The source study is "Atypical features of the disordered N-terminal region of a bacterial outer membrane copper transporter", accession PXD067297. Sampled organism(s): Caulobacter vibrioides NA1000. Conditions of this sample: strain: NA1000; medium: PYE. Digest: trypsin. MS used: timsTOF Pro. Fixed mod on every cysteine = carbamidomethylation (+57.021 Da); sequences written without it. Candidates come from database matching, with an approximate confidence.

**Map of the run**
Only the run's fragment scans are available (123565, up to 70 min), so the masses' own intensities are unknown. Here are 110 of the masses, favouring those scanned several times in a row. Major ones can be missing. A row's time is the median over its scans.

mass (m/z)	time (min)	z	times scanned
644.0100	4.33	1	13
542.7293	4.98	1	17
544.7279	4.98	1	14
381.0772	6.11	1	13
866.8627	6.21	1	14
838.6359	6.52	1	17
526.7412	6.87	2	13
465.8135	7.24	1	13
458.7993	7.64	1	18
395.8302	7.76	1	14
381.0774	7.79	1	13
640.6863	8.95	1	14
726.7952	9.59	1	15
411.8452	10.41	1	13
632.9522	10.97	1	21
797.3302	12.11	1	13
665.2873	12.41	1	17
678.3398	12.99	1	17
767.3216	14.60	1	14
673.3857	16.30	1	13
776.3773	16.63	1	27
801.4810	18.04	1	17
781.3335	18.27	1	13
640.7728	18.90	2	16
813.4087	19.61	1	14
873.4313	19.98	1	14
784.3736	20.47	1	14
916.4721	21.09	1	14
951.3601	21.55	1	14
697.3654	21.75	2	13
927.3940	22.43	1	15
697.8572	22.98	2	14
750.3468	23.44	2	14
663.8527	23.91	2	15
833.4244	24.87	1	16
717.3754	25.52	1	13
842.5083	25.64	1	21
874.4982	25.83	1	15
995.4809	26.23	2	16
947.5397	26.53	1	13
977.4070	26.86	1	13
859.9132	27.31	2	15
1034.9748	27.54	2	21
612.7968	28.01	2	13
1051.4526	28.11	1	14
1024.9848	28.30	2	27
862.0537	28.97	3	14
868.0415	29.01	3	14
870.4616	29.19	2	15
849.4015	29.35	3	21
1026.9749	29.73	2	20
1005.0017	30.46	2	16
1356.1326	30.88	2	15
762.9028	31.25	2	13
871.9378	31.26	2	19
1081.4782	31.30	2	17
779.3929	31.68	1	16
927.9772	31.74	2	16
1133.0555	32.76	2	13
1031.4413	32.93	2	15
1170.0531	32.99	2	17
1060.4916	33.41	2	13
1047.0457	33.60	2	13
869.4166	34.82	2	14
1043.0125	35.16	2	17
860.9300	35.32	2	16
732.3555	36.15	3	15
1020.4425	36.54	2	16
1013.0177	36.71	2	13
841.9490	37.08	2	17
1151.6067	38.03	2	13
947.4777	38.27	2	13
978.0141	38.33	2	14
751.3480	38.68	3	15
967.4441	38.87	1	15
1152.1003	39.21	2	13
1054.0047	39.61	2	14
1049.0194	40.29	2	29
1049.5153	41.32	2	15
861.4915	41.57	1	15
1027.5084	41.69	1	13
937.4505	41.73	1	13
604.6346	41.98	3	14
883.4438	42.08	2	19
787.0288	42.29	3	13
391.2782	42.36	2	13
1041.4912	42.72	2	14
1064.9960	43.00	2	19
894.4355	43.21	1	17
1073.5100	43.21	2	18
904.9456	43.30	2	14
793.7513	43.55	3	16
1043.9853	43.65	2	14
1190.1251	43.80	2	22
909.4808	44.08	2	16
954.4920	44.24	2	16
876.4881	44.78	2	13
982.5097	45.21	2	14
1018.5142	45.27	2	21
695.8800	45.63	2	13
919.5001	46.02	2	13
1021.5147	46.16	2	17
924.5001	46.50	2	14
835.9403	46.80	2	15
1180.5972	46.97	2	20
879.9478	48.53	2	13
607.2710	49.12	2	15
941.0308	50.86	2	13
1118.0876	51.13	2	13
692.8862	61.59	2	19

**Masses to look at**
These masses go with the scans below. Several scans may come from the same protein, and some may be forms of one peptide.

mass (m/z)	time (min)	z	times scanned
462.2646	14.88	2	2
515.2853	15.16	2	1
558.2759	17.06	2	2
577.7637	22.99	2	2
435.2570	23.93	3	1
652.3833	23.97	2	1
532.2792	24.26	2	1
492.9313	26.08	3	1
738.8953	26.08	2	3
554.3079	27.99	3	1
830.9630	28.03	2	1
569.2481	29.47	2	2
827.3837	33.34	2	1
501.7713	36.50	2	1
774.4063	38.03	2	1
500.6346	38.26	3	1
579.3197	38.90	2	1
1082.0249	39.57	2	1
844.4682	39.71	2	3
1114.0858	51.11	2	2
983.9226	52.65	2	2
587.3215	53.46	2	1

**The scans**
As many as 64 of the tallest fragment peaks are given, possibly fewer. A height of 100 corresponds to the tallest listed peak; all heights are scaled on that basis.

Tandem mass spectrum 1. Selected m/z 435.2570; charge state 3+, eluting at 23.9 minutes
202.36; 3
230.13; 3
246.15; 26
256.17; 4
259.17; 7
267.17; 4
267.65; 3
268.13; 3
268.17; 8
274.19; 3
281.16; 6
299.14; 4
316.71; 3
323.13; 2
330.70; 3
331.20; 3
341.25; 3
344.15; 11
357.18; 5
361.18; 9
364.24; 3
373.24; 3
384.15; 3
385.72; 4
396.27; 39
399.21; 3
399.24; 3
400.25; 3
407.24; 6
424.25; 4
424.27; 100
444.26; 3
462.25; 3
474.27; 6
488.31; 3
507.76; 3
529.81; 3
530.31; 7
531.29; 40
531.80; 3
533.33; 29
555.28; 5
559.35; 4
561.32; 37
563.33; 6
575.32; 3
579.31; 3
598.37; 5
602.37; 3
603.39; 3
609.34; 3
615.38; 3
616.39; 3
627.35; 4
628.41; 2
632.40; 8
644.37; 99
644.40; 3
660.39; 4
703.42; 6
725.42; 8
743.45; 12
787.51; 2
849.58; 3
Interpretation: RVPAHVLGLDAR
Confidence: confident
Also possible: none found
Protein: PDZ domain family protein (CCNA_00150, A0A0H3C2W3)
Fragment annotation:
246.15 → y2
361.18 → y3
474.27 → y4
531.29 → y5
644.37 → y6
743.45 → y7
256.17 → b2
424.27 → b4
561.32 → b5
281.16 → b5++
660.39 → b6
330.70 → b6++
529.81 → b10++
344.15 → y3-NH3
627.35 → y6-NH3
725.42 → y7-H2O
407.24 → b4-NH3
396.27 → a4
533.33 → a5
632.40 → a6

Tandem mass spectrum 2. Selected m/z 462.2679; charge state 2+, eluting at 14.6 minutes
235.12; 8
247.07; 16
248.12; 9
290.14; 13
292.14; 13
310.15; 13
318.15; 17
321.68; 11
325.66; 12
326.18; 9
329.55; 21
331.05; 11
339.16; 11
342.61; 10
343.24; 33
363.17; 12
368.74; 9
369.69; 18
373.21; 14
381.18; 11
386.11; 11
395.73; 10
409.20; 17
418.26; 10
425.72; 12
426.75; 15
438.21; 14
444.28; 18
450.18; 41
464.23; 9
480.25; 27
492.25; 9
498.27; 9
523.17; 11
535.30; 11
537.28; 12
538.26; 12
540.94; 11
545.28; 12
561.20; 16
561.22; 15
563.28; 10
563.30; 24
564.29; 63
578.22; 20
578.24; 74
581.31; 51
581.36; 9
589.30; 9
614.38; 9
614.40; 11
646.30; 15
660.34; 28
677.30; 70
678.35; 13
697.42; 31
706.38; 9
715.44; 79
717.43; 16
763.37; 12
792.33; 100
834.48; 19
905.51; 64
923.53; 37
Interpretation: AHTAVTPVK
Confidence: confident
Also possible: none found
Protein: Threonine synthase (CCNA_03510, A0A0H3CCG0)
Fragment annotation:
343.24 → y3
444.28 → y4
614.40 → y6
715.44 → y7
426.75 → y8++
310.15 → b3
480.25 → b5
581.31 → b6
678.35 → b7
697.42 → y7-H2O
834.48 → y8-H2O
292.14 → b3-H2O
363.17 → b4-H2O
563.30 → b6-H2O
660.34 → b7-H2O
923.53 → precursor
373.21 → internal TAVT

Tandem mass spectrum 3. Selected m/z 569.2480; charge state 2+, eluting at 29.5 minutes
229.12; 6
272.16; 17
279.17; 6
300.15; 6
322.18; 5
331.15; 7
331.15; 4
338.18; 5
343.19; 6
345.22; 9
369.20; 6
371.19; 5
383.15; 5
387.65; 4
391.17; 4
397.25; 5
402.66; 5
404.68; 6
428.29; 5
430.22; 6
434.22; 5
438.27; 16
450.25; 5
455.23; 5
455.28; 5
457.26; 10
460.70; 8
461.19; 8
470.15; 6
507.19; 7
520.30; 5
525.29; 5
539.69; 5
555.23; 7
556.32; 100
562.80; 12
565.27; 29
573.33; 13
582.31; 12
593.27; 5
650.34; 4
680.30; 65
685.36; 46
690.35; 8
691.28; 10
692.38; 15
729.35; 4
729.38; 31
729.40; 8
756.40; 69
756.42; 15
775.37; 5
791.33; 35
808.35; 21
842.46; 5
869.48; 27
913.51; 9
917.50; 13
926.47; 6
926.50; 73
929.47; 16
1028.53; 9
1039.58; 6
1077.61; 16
Interpretation: [Gln->pyro-Glu]-QAFQDDQFR
Confidence: confident
Also possible: none found
Protein: Threonine synthase (CCNA_03510, A0A0H3CCG0)
Fragment annotation:
322.18 → y2
450.25 → y3
565.27 → y4
680.30 → y5
808.35 → y6
404.68 → y6++
791.33 → y6-NH3

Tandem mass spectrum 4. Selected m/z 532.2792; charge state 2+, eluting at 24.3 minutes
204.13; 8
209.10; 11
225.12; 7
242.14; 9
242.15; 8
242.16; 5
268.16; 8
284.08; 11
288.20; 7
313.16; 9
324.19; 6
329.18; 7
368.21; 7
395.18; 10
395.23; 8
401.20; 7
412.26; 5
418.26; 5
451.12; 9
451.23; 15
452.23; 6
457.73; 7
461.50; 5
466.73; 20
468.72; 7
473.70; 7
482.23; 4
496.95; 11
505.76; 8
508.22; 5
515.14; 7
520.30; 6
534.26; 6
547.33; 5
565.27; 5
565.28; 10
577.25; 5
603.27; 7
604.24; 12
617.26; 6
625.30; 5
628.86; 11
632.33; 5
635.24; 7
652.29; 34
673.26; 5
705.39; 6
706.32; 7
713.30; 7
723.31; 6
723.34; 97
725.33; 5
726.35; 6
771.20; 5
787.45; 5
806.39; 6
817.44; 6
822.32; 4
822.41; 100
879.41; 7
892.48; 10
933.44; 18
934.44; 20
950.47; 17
Interpretation: IQVASNFER
Confidence: confident
Also possible: none found
Protein: Threonine synthase (CCNA_03510, A0A0H3CCG0)
Fragment annotation:
451.23 → y3
565.27 → y4
652.29 → y5
723.34 → y6
822.41 → y7
950.47 → y8
242.15 → b2
412.26 → b4
706.32 → y6-NH3
933.44 → y8-NH3
466.73 → y8-H2O++
324.19 → b3-NH3
395.23 → b4-NH3
934.44 → y8-NH3 isotope

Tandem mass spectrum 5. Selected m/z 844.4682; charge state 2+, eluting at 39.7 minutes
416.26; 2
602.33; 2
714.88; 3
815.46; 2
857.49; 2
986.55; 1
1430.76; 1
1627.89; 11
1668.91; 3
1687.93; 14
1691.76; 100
Interpretation: no reliable match

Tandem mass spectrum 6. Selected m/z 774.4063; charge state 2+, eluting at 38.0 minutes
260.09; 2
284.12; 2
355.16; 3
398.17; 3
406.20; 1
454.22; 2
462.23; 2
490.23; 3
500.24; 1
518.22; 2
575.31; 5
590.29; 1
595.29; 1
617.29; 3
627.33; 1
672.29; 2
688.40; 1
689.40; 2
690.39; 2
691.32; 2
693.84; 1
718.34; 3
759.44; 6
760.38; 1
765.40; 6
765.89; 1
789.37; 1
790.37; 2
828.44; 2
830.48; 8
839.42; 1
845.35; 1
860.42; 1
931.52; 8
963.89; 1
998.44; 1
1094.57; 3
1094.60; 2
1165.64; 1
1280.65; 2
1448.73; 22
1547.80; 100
Interpretation: VPADAYTAAILGTER
Confidence: confident
Also possible: none found
Protein: PDZ domain family protein (CCNA_00150, A0A0H3C2W3)
Fragment annotation:
462.23 → y4
575.31 → y5
688.40 → y6
759.44 → y7
830.48 → y8
931.52 → y9
1094.57 → y10
1165.64 → y11
1280.65 → y12
1448.73 → y14
454.22 → b5
617.29 → b6
718.34 → b7
789.37 → b8
860.42 → b9
765.40 → precursor-H2O++
765.89 → precursor-NH3++
1547.80 → precursor
355.16 → internal PADA
518.22 → internal PADAY

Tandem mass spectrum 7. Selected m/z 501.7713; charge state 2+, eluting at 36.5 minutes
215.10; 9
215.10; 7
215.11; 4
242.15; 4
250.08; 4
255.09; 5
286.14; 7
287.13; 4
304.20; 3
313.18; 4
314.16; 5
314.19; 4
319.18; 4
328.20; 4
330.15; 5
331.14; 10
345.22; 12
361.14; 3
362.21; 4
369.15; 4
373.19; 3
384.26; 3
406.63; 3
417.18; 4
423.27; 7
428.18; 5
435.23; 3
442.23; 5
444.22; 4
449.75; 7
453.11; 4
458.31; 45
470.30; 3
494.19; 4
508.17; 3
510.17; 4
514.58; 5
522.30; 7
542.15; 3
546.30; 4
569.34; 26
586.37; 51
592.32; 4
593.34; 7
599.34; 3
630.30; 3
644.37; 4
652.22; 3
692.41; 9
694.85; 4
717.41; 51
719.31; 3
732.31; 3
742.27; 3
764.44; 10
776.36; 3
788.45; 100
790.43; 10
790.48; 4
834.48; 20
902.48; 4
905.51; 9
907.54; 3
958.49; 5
Interpretation: DVAMQLLGR
Confidence: confident
Also possible: none found
Protein: Threonine synthase (CCNA_03510, A0A0H3CCG0)
Fragment annotation:
345.22 → y3
458.31 → y4
586.37 → y5
717.41 → y6
788.45 → y7
215.10 → b2
286.14 → b3
417.18 → b4
215.11 → y2-NH3
328.20 → y3-NH3
569.34 → y5-NH3
331.14 → internal AMQ
444.22 → internal AMQL

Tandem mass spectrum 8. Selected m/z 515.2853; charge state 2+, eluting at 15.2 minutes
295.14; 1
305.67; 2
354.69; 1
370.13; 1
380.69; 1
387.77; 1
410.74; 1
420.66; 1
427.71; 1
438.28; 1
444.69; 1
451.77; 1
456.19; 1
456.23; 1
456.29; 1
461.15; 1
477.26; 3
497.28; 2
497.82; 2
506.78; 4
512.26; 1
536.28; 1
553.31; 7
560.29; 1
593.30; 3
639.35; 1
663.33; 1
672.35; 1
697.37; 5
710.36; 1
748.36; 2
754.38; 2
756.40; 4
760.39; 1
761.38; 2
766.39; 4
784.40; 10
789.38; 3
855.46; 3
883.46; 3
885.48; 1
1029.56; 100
Interpretation: RLPADGSSVK
Confidence: confident
Also possible: none found
Protein: Threonine synthase (CCNA_03510, A0A0H3CCG0)
Fragment annotation:
477.26 → y5
663.33 → y7
760.39 → y8
380.69 → y8++
438.28 → b4
553.31 → b5
305.67 → b6++
697.37 → b7
784.40 → b8
883.46 → b9
855.46 → y9-H2O
536.28 → b5-NH3
593.30 → b6-NH3
766.39 → b8-H2O
756.40 → a8
506.78 → precursor-NH3++
1029.56 → precursor

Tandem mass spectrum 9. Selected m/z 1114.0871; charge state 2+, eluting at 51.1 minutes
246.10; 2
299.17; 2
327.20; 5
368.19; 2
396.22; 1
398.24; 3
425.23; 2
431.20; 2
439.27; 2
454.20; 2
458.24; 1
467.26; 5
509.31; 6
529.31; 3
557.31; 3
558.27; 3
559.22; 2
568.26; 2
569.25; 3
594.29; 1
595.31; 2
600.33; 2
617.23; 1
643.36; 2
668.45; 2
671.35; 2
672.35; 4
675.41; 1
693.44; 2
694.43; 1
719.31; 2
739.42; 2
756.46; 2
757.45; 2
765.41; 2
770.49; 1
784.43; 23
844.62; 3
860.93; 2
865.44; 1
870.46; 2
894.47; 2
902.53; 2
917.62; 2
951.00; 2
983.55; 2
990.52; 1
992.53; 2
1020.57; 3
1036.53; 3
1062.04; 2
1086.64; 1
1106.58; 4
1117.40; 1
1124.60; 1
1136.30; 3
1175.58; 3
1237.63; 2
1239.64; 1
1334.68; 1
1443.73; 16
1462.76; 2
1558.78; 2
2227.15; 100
Interpretation: VGGLACILPGNANPGAGLDAYVK
Confidence: probable
Also possible: none found
Protein: Uncharacterized protein (CCNA_00398, A0A0H3C6R0)
Fragment annotation:
595.31 → y5
765.41 → y7
990.52 → y10
1443.73 → y15
951.00 → y19++
327.20 → b4
398.24 → b5
558.27 → b6
671.35 → b7
784.43 → b8
1237.63 → b13
1334.68 → b14
1462.76 → b16
1106.58 → b12-NH3
643.36 → a7
2227.15 → precursor
396.22 → internal PGAGL
454.20 → internal PGNAN

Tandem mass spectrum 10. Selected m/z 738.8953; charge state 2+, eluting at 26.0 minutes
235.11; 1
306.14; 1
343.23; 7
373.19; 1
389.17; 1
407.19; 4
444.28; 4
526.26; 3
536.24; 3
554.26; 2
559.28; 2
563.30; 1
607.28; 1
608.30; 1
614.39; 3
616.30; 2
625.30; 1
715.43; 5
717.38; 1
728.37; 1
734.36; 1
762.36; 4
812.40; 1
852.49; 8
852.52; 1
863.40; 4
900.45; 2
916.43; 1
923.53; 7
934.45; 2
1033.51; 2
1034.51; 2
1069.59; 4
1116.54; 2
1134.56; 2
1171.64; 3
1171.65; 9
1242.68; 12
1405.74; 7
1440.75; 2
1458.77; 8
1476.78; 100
Relative to scan 2, this peptide measures about 553.25 Da heavier. Recurring here: that scan's y3, y4, y6 and y7. Shifted by that mass: scan 2's b3 to 863.40 (b8 here), b5 to 1033.51 (b10 here), b6 to 1134.56 (b11 here).
Interpretation: AYATFAHTAVTPVK
Confidence: confident
Also possible: none found
Protein: Threonine synthase (CCNA_03510, A0A0H3CCG0)
Fragment annotation:
343.23 → y3
444.28 → y4
614.39 → y6
715.43 → y7
852.49 → y8
923.53 → y9
1171.65 → y11
1242.68 → y12
1405.74 → y13
235.11 → b2
306.14 → b3
407.19 → b4
554.26 → b5
625.30 → b6
762.36 → b7
863.40 → b8
934.45 → b9
1033.51 → b10
1134.56 → b11
616.30 → b12++
536.24 → b5-H2O
607.28 → b6-H2O
916.43 → b9-H2O
1116.54 → b11-H2O
526.26 → a5
734.36 → a7
1476.78 → precursor

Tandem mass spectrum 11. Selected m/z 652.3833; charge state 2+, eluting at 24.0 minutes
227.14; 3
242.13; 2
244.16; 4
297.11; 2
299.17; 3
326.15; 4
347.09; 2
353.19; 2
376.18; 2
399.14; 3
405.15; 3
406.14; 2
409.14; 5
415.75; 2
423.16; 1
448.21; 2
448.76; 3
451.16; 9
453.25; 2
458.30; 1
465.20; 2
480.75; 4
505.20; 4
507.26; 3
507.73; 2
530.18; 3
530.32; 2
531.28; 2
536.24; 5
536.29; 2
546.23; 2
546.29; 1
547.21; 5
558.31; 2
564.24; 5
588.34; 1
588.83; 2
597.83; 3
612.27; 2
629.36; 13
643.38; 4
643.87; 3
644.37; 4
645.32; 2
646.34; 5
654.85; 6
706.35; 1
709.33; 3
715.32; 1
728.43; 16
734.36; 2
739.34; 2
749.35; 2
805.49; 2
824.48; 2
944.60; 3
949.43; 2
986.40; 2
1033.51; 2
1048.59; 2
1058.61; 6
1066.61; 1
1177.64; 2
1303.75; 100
Interpretation: RVPAHVLGLDAR
Confidence: probable
Also possible: none found
Protein: PDZ domain family protein (CCNA_00150, A0A0H3C2W3)
Fragment annotation:
531.28 → y5
644.37 → y6
1048.59 → y10
415.75 → b8++
1058.61 → b10
643.38 → precursor-H2O++
643.87 → precursor-NH3++
1303.75 → precursor

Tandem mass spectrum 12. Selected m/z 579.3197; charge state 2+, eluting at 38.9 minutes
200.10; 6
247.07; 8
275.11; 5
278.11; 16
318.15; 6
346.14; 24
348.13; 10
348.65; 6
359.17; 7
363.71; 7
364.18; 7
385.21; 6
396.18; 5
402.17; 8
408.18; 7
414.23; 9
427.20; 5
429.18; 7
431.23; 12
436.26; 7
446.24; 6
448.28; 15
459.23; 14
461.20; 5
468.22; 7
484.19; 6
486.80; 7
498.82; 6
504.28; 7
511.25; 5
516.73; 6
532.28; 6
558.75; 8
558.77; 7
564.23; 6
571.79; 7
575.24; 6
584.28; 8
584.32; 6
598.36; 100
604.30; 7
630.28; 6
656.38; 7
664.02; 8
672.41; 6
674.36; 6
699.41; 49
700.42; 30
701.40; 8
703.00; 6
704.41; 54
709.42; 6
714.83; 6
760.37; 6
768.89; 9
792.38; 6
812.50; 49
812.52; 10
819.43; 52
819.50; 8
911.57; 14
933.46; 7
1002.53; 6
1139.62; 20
Interpretation: MDVLTPVLNR
Confidence: likely
Also possible: none found
Protein: diguanylate cyclase (dgcA, A0A0H3CCZ8), if the peptide is right
Fragment annotation:
598.36 → y5
699.41 → y6
812.50 → y7
911.57 → y8
247.07 → b2
346.14 → b3
459.23 → b4
318.15 → a3
431.23 → a4

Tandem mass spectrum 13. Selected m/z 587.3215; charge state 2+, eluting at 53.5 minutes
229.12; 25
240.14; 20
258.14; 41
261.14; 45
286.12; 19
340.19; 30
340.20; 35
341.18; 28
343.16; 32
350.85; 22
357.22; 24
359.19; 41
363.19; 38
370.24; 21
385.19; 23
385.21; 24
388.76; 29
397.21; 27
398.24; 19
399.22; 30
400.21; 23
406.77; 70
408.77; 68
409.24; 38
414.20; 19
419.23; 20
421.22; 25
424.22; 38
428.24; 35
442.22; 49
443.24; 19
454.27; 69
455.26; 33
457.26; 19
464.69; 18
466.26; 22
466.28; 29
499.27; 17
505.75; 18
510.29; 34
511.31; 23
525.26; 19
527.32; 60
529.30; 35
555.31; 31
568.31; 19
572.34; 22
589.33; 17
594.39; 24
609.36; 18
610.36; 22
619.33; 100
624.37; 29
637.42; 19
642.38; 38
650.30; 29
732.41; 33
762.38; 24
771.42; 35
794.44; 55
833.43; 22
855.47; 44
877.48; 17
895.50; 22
Interpretation: GDLVGLGSLTLE
Confidence: possible
Also possible: none found
Protein: PDZ domain family protein (CCNA_00150, A0A0H3C2W3), if the peptide is right
Fragment annotation:
261.14 → y2
619.33 → y6
732.41 → y7
385.21 → b4
442.22 → b5
555.31 → b6
457.26 → y4-H2O
771.42 → y8-H2O
424.22 → b5-H2O
794.44 → b9-H2O
258.14 → a3
527.32 → a6
359.19 → internal GSLT

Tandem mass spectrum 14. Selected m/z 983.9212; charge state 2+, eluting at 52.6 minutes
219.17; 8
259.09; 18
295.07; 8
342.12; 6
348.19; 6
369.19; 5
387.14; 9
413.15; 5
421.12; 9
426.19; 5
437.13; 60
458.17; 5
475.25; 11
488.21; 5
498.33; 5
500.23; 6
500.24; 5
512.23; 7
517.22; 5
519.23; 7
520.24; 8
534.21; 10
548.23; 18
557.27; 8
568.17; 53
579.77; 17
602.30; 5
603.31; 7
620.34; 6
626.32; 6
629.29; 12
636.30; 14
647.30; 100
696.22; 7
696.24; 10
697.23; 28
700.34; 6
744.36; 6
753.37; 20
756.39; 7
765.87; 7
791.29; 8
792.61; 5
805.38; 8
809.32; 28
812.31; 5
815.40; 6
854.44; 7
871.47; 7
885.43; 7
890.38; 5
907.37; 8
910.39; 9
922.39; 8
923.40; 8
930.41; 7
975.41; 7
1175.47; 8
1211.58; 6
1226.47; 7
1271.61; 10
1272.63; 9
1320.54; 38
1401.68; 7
Interpretation: FVGDDIPADDLLQMCEE
Confidence: confident
Also possible: none found
Protein: Threonine synthase (CCNA_03510, A0A0H3CCG0)
Fragment annotation:
437.13 → y3
568.17 → y4
696.24 → y5
809.32 → y6
922.39 → y7
1320.54 → y11
534.21 → b5
647.30 → b6
744.36 → b7
815.40 → b8
930.41 → b9
1271.61 → b12
791.29 → y6-H2O
629.29 → b6-H2O
975.41 → precursor-NH3++
421.12 → internal MCE
923.40 → y7 isotope

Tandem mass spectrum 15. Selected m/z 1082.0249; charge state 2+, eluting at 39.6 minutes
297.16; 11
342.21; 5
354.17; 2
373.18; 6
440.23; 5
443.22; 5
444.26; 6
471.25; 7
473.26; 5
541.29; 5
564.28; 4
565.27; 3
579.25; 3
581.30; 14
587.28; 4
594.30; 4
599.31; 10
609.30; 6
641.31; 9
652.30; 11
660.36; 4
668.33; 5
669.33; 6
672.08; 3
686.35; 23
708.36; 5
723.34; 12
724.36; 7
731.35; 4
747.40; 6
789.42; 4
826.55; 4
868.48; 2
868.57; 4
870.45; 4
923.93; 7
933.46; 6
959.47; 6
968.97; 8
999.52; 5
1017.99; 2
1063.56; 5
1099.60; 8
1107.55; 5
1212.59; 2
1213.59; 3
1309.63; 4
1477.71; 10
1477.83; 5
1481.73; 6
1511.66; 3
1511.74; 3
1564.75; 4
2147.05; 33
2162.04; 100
Relative to scan 4, the neutral mass is about 1099.49 Da heavier. Shared peaks include that scan's y4, y5 and y6. Shifted by that mass: that scan's b4 to 1511.74 (b16 here).
Interpretation: GAVAATQSPAMDIQVASNFER
Confidence: confident
Also possible: none found
Protein: Threonine synthase (CCNA_03510, A0A0H3CCG0)
Fragment annotation:
565.27 → y4
652.30 → y5
723.34 → y6
1063.56 → y9
1309.63 → y11
1477.71 → y13
1564.75 → y14
1017.99 → y19++
471.25 → b6
599.31 → b7
686.35 → b8
1213.59 → b13
1511.74 → b16
923.93 → y17-H2O++
959.47 → y18-H2O++
581.30 → b7-H2O
668.33 → b8-H2O
669.33 → b8-NH3

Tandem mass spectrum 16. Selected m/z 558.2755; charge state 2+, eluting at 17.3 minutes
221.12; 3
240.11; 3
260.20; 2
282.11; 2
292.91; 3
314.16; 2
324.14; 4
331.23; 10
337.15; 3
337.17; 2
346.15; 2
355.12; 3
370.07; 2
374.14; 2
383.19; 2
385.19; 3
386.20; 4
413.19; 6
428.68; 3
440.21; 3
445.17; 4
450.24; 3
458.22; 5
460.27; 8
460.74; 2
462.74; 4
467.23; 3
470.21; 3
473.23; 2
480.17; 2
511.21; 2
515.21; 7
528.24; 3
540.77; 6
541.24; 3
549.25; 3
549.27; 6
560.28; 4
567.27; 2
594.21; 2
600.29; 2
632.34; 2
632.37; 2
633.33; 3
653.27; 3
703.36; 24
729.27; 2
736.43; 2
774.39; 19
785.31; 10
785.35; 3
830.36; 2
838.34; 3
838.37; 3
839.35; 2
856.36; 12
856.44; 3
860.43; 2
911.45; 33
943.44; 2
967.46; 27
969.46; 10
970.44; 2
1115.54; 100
Interpretation: FGHAAGDEALK
Confidence: confident
Also possible: none found
Protein: diguanylate cyclase (dgcA, A0A0H3CCZ8)
Fragment annotation:
260.20 → y2
331.23 → y3
460.27 → y4
703.36 → y7
774.39 → y8
911.45 → y9
413.19 → b4
541.24 → b6
785.31 → b8
856.36 → b9
428.68 → b9++
969.46 → b10
324.14 → b3-H2O
838.34 → b9-H2O
314.16 → a3
549.27 → precursor-H2O++
1115.54 → precursor

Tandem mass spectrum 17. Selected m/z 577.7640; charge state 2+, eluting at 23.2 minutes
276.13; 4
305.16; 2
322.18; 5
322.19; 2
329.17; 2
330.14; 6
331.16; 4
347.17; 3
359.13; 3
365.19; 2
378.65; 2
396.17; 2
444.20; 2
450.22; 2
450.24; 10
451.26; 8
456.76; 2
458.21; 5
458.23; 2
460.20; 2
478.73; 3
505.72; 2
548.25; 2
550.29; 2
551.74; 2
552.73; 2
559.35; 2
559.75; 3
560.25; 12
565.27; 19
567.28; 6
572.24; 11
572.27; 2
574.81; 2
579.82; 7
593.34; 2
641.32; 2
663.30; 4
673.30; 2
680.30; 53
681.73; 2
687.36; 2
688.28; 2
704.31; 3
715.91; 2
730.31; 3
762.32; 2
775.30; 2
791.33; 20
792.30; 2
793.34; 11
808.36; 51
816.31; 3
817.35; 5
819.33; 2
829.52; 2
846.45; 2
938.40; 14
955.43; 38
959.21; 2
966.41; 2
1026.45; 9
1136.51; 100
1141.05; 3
Against scan 3, this peptide measures about 17.03 Da heavier. Shared peaks include that scan's y2, y3, y4, y5 and y6.
Interpretation: QAFQDDQFR
Confidence: confident
Also possible: none found
Protein: Threonine synthase (CCNA_03510, A0A0H3CCG0)
Fragment annotation:
322.19 → y2
450.24 → y3
565.27 → y4
680.30 → y5
808.36 → y6
955.43 → y7
1026.45 → y8
347.17 → b3
305.16 → y2-NH3
548.25 → y4-NH3
791.33 → y6-NH3
396.17 → y6-NH3++
938.40 → y7-NH3
330.14 → b3-NH3
458.21 → b4-NH3
572.24 → b5-H2O
816.31 → b7-NH3
276.13 → internal FQ

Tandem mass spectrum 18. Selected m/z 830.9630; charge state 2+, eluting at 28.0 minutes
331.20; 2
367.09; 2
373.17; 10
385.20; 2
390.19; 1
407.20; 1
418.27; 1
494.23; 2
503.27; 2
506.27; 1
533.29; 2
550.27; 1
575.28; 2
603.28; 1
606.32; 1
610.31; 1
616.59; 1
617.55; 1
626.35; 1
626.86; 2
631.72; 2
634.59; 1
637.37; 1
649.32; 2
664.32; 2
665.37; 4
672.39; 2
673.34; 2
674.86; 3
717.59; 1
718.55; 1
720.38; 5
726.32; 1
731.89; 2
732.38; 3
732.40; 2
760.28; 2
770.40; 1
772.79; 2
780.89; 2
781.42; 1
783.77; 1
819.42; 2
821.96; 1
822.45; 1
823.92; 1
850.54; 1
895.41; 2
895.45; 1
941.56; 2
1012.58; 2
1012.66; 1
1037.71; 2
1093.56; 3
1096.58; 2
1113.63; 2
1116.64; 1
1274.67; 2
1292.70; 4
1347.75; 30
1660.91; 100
Interpretation: VVDPHTAVGLAAAQGVR
Confidence: confident
Also possible: none found
Protein: Threonine synthase (CCNA_03510, A0A0H3CCG0)
Fragment annotation:
331.20 → y3
672.39 → y7
941.56 → y10
1012.58 → y11
1113.63 → y12
1347.75 → y14
731.89 → y15++
781.42 → y16++
720.38 → b7
665.37 → y14-H2O++
821.96 → precursor-H2O++
822.45 → precursor-NH3++
1660.91 → precursor
407.20 → internal PHTA
506.27 → internal PHTAV

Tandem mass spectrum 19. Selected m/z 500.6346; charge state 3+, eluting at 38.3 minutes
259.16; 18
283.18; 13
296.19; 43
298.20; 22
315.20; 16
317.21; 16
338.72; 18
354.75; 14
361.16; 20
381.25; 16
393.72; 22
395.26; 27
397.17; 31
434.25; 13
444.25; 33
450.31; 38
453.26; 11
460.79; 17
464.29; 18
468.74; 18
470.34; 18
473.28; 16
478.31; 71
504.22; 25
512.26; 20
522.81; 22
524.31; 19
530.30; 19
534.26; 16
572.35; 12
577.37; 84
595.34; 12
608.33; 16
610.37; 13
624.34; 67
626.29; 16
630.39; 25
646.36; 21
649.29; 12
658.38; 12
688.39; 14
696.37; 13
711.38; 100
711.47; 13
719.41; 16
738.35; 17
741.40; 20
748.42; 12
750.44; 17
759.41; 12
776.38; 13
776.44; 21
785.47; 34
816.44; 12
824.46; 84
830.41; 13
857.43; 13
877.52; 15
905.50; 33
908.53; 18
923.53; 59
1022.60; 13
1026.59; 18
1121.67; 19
Interpretation: PAIPVVVLSTAHPAK
Confidence: confident
Also possible: none found
Protein: Threonine synthase (CCNA_03510, A0A0H3CCG0)
Fragment annotation:
315.20 → y3
624.34 → y6
711.38 → y7
824.46 → y8
923.53 → y9
1022.60 → y10
1121.67 → y11
478.31 → b5
577.37 → b6
434.25 → y4-H2O
453.26 → y9-H2O++
450.31 → a5
381.25 → internal AIPV

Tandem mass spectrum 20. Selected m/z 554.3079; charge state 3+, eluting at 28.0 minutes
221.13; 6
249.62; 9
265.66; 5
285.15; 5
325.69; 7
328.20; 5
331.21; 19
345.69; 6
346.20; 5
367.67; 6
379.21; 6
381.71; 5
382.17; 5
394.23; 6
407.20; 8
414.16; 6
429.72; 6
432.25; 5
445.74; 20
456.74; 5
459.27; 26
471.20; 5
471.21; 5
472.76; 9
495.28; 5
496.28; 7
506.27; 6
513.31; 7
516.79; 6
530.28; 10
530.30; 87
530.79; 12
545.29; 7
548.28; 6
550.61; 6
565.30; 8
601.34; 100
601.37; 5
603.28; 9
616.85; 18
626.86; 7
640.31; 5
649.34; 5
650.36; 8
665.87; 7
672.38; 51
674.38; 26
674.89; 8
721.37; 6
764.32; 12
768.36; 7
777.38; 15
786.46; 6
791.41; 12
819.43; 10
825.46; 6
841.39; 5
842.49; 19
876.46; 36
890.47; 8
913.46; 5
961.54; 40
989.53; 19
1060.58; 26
Interpretation: VVDPHTAVGLAAAQGVR
Confidence: confident
Also possible: none found
Protein: Threonine synthase (CCNA_03510, A0A0H3CCG0)
Fragment annotation:
331.21 → y3
459.27 → y4
530.30 → y5
265.66 → y5++
601.34 → y6
672.38 → y7
842.49 → y9
674.38 → y14++
548.28 → b5
649.34 → b6
819.43 → b8
876.46 → b9
989.53 → b10
495.28 → b10++
1060.58 → b11
530.79 → b11++
665.87 → b14++
825.46 → y9-NH3
616.85 → y13-H2O++
530.28 → b5-H2O
429.72 → b9-H2O++
961.54 → a10
407.20 → internal PHTA
506.27 → internal PHTAV

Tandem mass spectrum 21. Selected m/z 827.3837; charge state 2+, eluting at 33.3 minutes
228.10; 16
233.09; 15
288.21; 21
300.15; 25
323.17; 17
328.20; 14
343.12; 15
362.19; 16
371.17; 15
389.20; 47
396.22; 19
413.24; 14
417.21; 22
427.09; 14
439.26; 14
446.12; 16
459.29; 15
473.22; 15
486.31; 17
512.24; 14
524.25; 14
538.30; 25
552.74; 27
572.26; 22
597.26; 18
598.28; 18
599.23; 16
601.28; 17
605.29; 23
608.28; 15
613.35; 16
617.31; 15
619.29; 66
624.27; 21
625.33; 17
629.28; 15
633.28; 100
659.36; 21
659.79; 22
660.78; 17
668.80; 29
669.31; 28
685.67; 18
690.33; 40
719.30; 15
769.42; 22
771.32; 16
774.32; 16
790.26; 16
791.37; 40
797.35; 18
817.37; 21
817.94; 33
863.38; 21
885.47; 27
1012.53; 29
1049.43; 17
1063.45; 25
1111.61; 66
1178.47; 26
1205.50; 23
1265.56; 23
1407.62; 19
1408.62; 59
Interpretation: MTIICATSGDTGGAAVE
Confidence: possible
Also possible: none found
Protein: Threonine synthase (CCNA_03510, A0A0H3CCG0), if the peptide is right
Fragment annotation:
389.20 → y4
863.38 → y10
233.09 → b2
619.29 → b5
690.33 → b6
791.37 → b7
1265.56 → b13
1407.62 → b15
300.15 → y3-H2O
601.28 → b5-H2O

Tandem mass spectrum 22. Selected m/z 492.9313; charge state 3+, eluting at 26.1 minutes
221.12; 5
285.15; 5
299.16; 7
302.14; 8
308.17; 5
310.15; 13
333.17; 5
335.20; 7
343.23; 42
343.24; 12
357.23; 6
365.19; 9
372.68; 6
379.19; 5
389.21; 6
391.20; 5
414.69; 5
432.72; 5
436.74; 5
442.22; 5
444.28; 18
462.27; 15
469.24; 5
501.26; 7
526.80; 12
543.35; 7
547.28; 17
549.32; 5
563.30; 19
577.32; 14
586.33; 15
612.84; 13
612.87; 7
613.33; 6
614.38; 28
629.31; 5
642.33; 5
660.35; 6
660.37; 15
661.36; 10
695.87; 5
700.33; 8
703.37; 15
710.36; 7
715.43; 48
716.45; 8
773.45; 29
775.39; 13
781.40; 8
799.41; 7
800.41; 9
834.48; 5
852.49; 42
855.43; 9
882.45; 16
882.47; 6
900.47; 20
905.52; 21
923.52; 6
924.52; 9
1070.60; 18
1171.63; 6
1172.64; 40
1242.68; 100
The same neutral mass as scan 10, in a different charge state and at about the same time. Shared peaks include scan 10's y3, y4, y6, y7, y8, y9, y11 and y12.
Interpretation: AYATFAHTAVTPVK
Confidence: confident
Also possible: none found
Protein: Threonine synthase (CCNA_03510, A0A0H3CCG0)
Fragment annotation:
343.23 → y3
444.28 → y4
543.35 → y5
614.38 → y6
715.43 → y7
852.49 → y8
923.52 → y9
462.27 → y9++
1070.60 → y10
1171.63 → y11
586.33 → y11++
1242.68 → y12
703.37 → y13++
834.48 → y8-H2O
905.52 → y9-H2O
526.80 → y10-H2O++
577.32 → y11-H2O++
612.84 → y12-H2O++
613.33 → y12-NH3++
372.68 → b7-H2O++
310.15 → internal AHT

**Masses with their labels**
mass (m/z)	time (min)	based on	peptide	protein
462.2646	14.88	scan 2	AHTAVTPVK	Threonine synthase (A0A0H3CCG0)
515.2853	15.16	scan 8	RLPADGSSVK	Threonine synthase (A0A0H3CCG0)
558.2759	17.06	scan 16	FGHAAGDEALK	dgcA
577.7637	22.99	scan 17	QAFQDDQFR	Threonine synthase (A0A0H3CCG0)
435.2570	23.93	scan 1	RVPAHVLGLDAR	PDZ domain family protein (A0A0H3C2W3)
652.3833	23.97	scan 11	RVPAHVLGLDAR	PDZ domain family protein (A0A0H3C2W3)
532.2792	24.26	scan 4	IQVASNFER	Threonine synthase (A0A0H3CCG0)
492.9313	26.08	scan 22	AYATFAHTAVTPVK	Threonine synthase (A0A0H3CCG0)
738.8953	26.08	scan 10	AYATFAHTAVTPVK	Threonine synthase (A0A0H3CCG0)
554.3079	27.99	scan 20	VVDPHTAVGLAAAQGVR	Threonine synthase (A0A0H3CCG0)
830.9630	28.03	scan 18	VVDPHTAVGLAAAQGVR	Threonine synthase (A0A0H3CCG0)
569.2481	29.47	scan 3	[Gln->pyro-Glu]-QAFQDDQFR	Threonine synthase (A0A0H3CCG0)
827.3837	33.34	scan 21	MTIICATSGDTGGAAVE (uncertain)	Threonine synthase (A0A0H3CCG0), if the peptide is right
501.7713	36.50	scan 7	DVAMQLLGR	Threonine synthase (A0A0H3CCG0)
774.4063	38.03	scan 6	VPADAYTAAILGTER	PDZ domain family protein (A0A0H3C2W3)
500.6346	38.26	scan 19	PAIPVVVLSTAHPAK	Threonine synthase (A0A0H3CCG0)
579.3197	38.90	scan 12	MDVLTPVLNR (uncertain)	dgcA, if the peptide is right
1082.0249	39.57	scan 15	GAVAATQSPAMDIQVASNFER	Threonine synthase (A0A0H3CCG0)
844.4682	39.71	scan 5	unlabelled	-
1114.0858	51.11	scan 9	VGGLACILPGNANPGAGLDAYVK	Uncharacterized protein (A0A0H3C6R0)
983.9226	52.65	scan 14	FVGDDIPADDLLQMCEE	Threonine synthase (A0A0H3CCG0)
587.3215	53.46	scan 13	GDLVGLGSLTLE (uncertain)	PDZ domain family protein (A0A0H3C2W3), if the peptide is right

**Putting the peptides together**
- Scans 1, 6 and 11: 2 peptides of PDZ domain family protein (CCNA_00150, A0A0H3C2W3). These scans cover residues 39-53 and 88-99 of its 325 residues. Scan 13 may belong here too.
- Scans 2, 3, 4, 7, 8, 10, 14, 15, 17, 18, 19, 20 and 22: 10 peptides of Threonine synthase (CCNA_03510, A0A0H3CCG0). These scans cover residues 62-92, 113-121, 203-211, 298-318, 382-398, 401-415 and 446-455 of its 465 residues. Scan 21 may belong here too.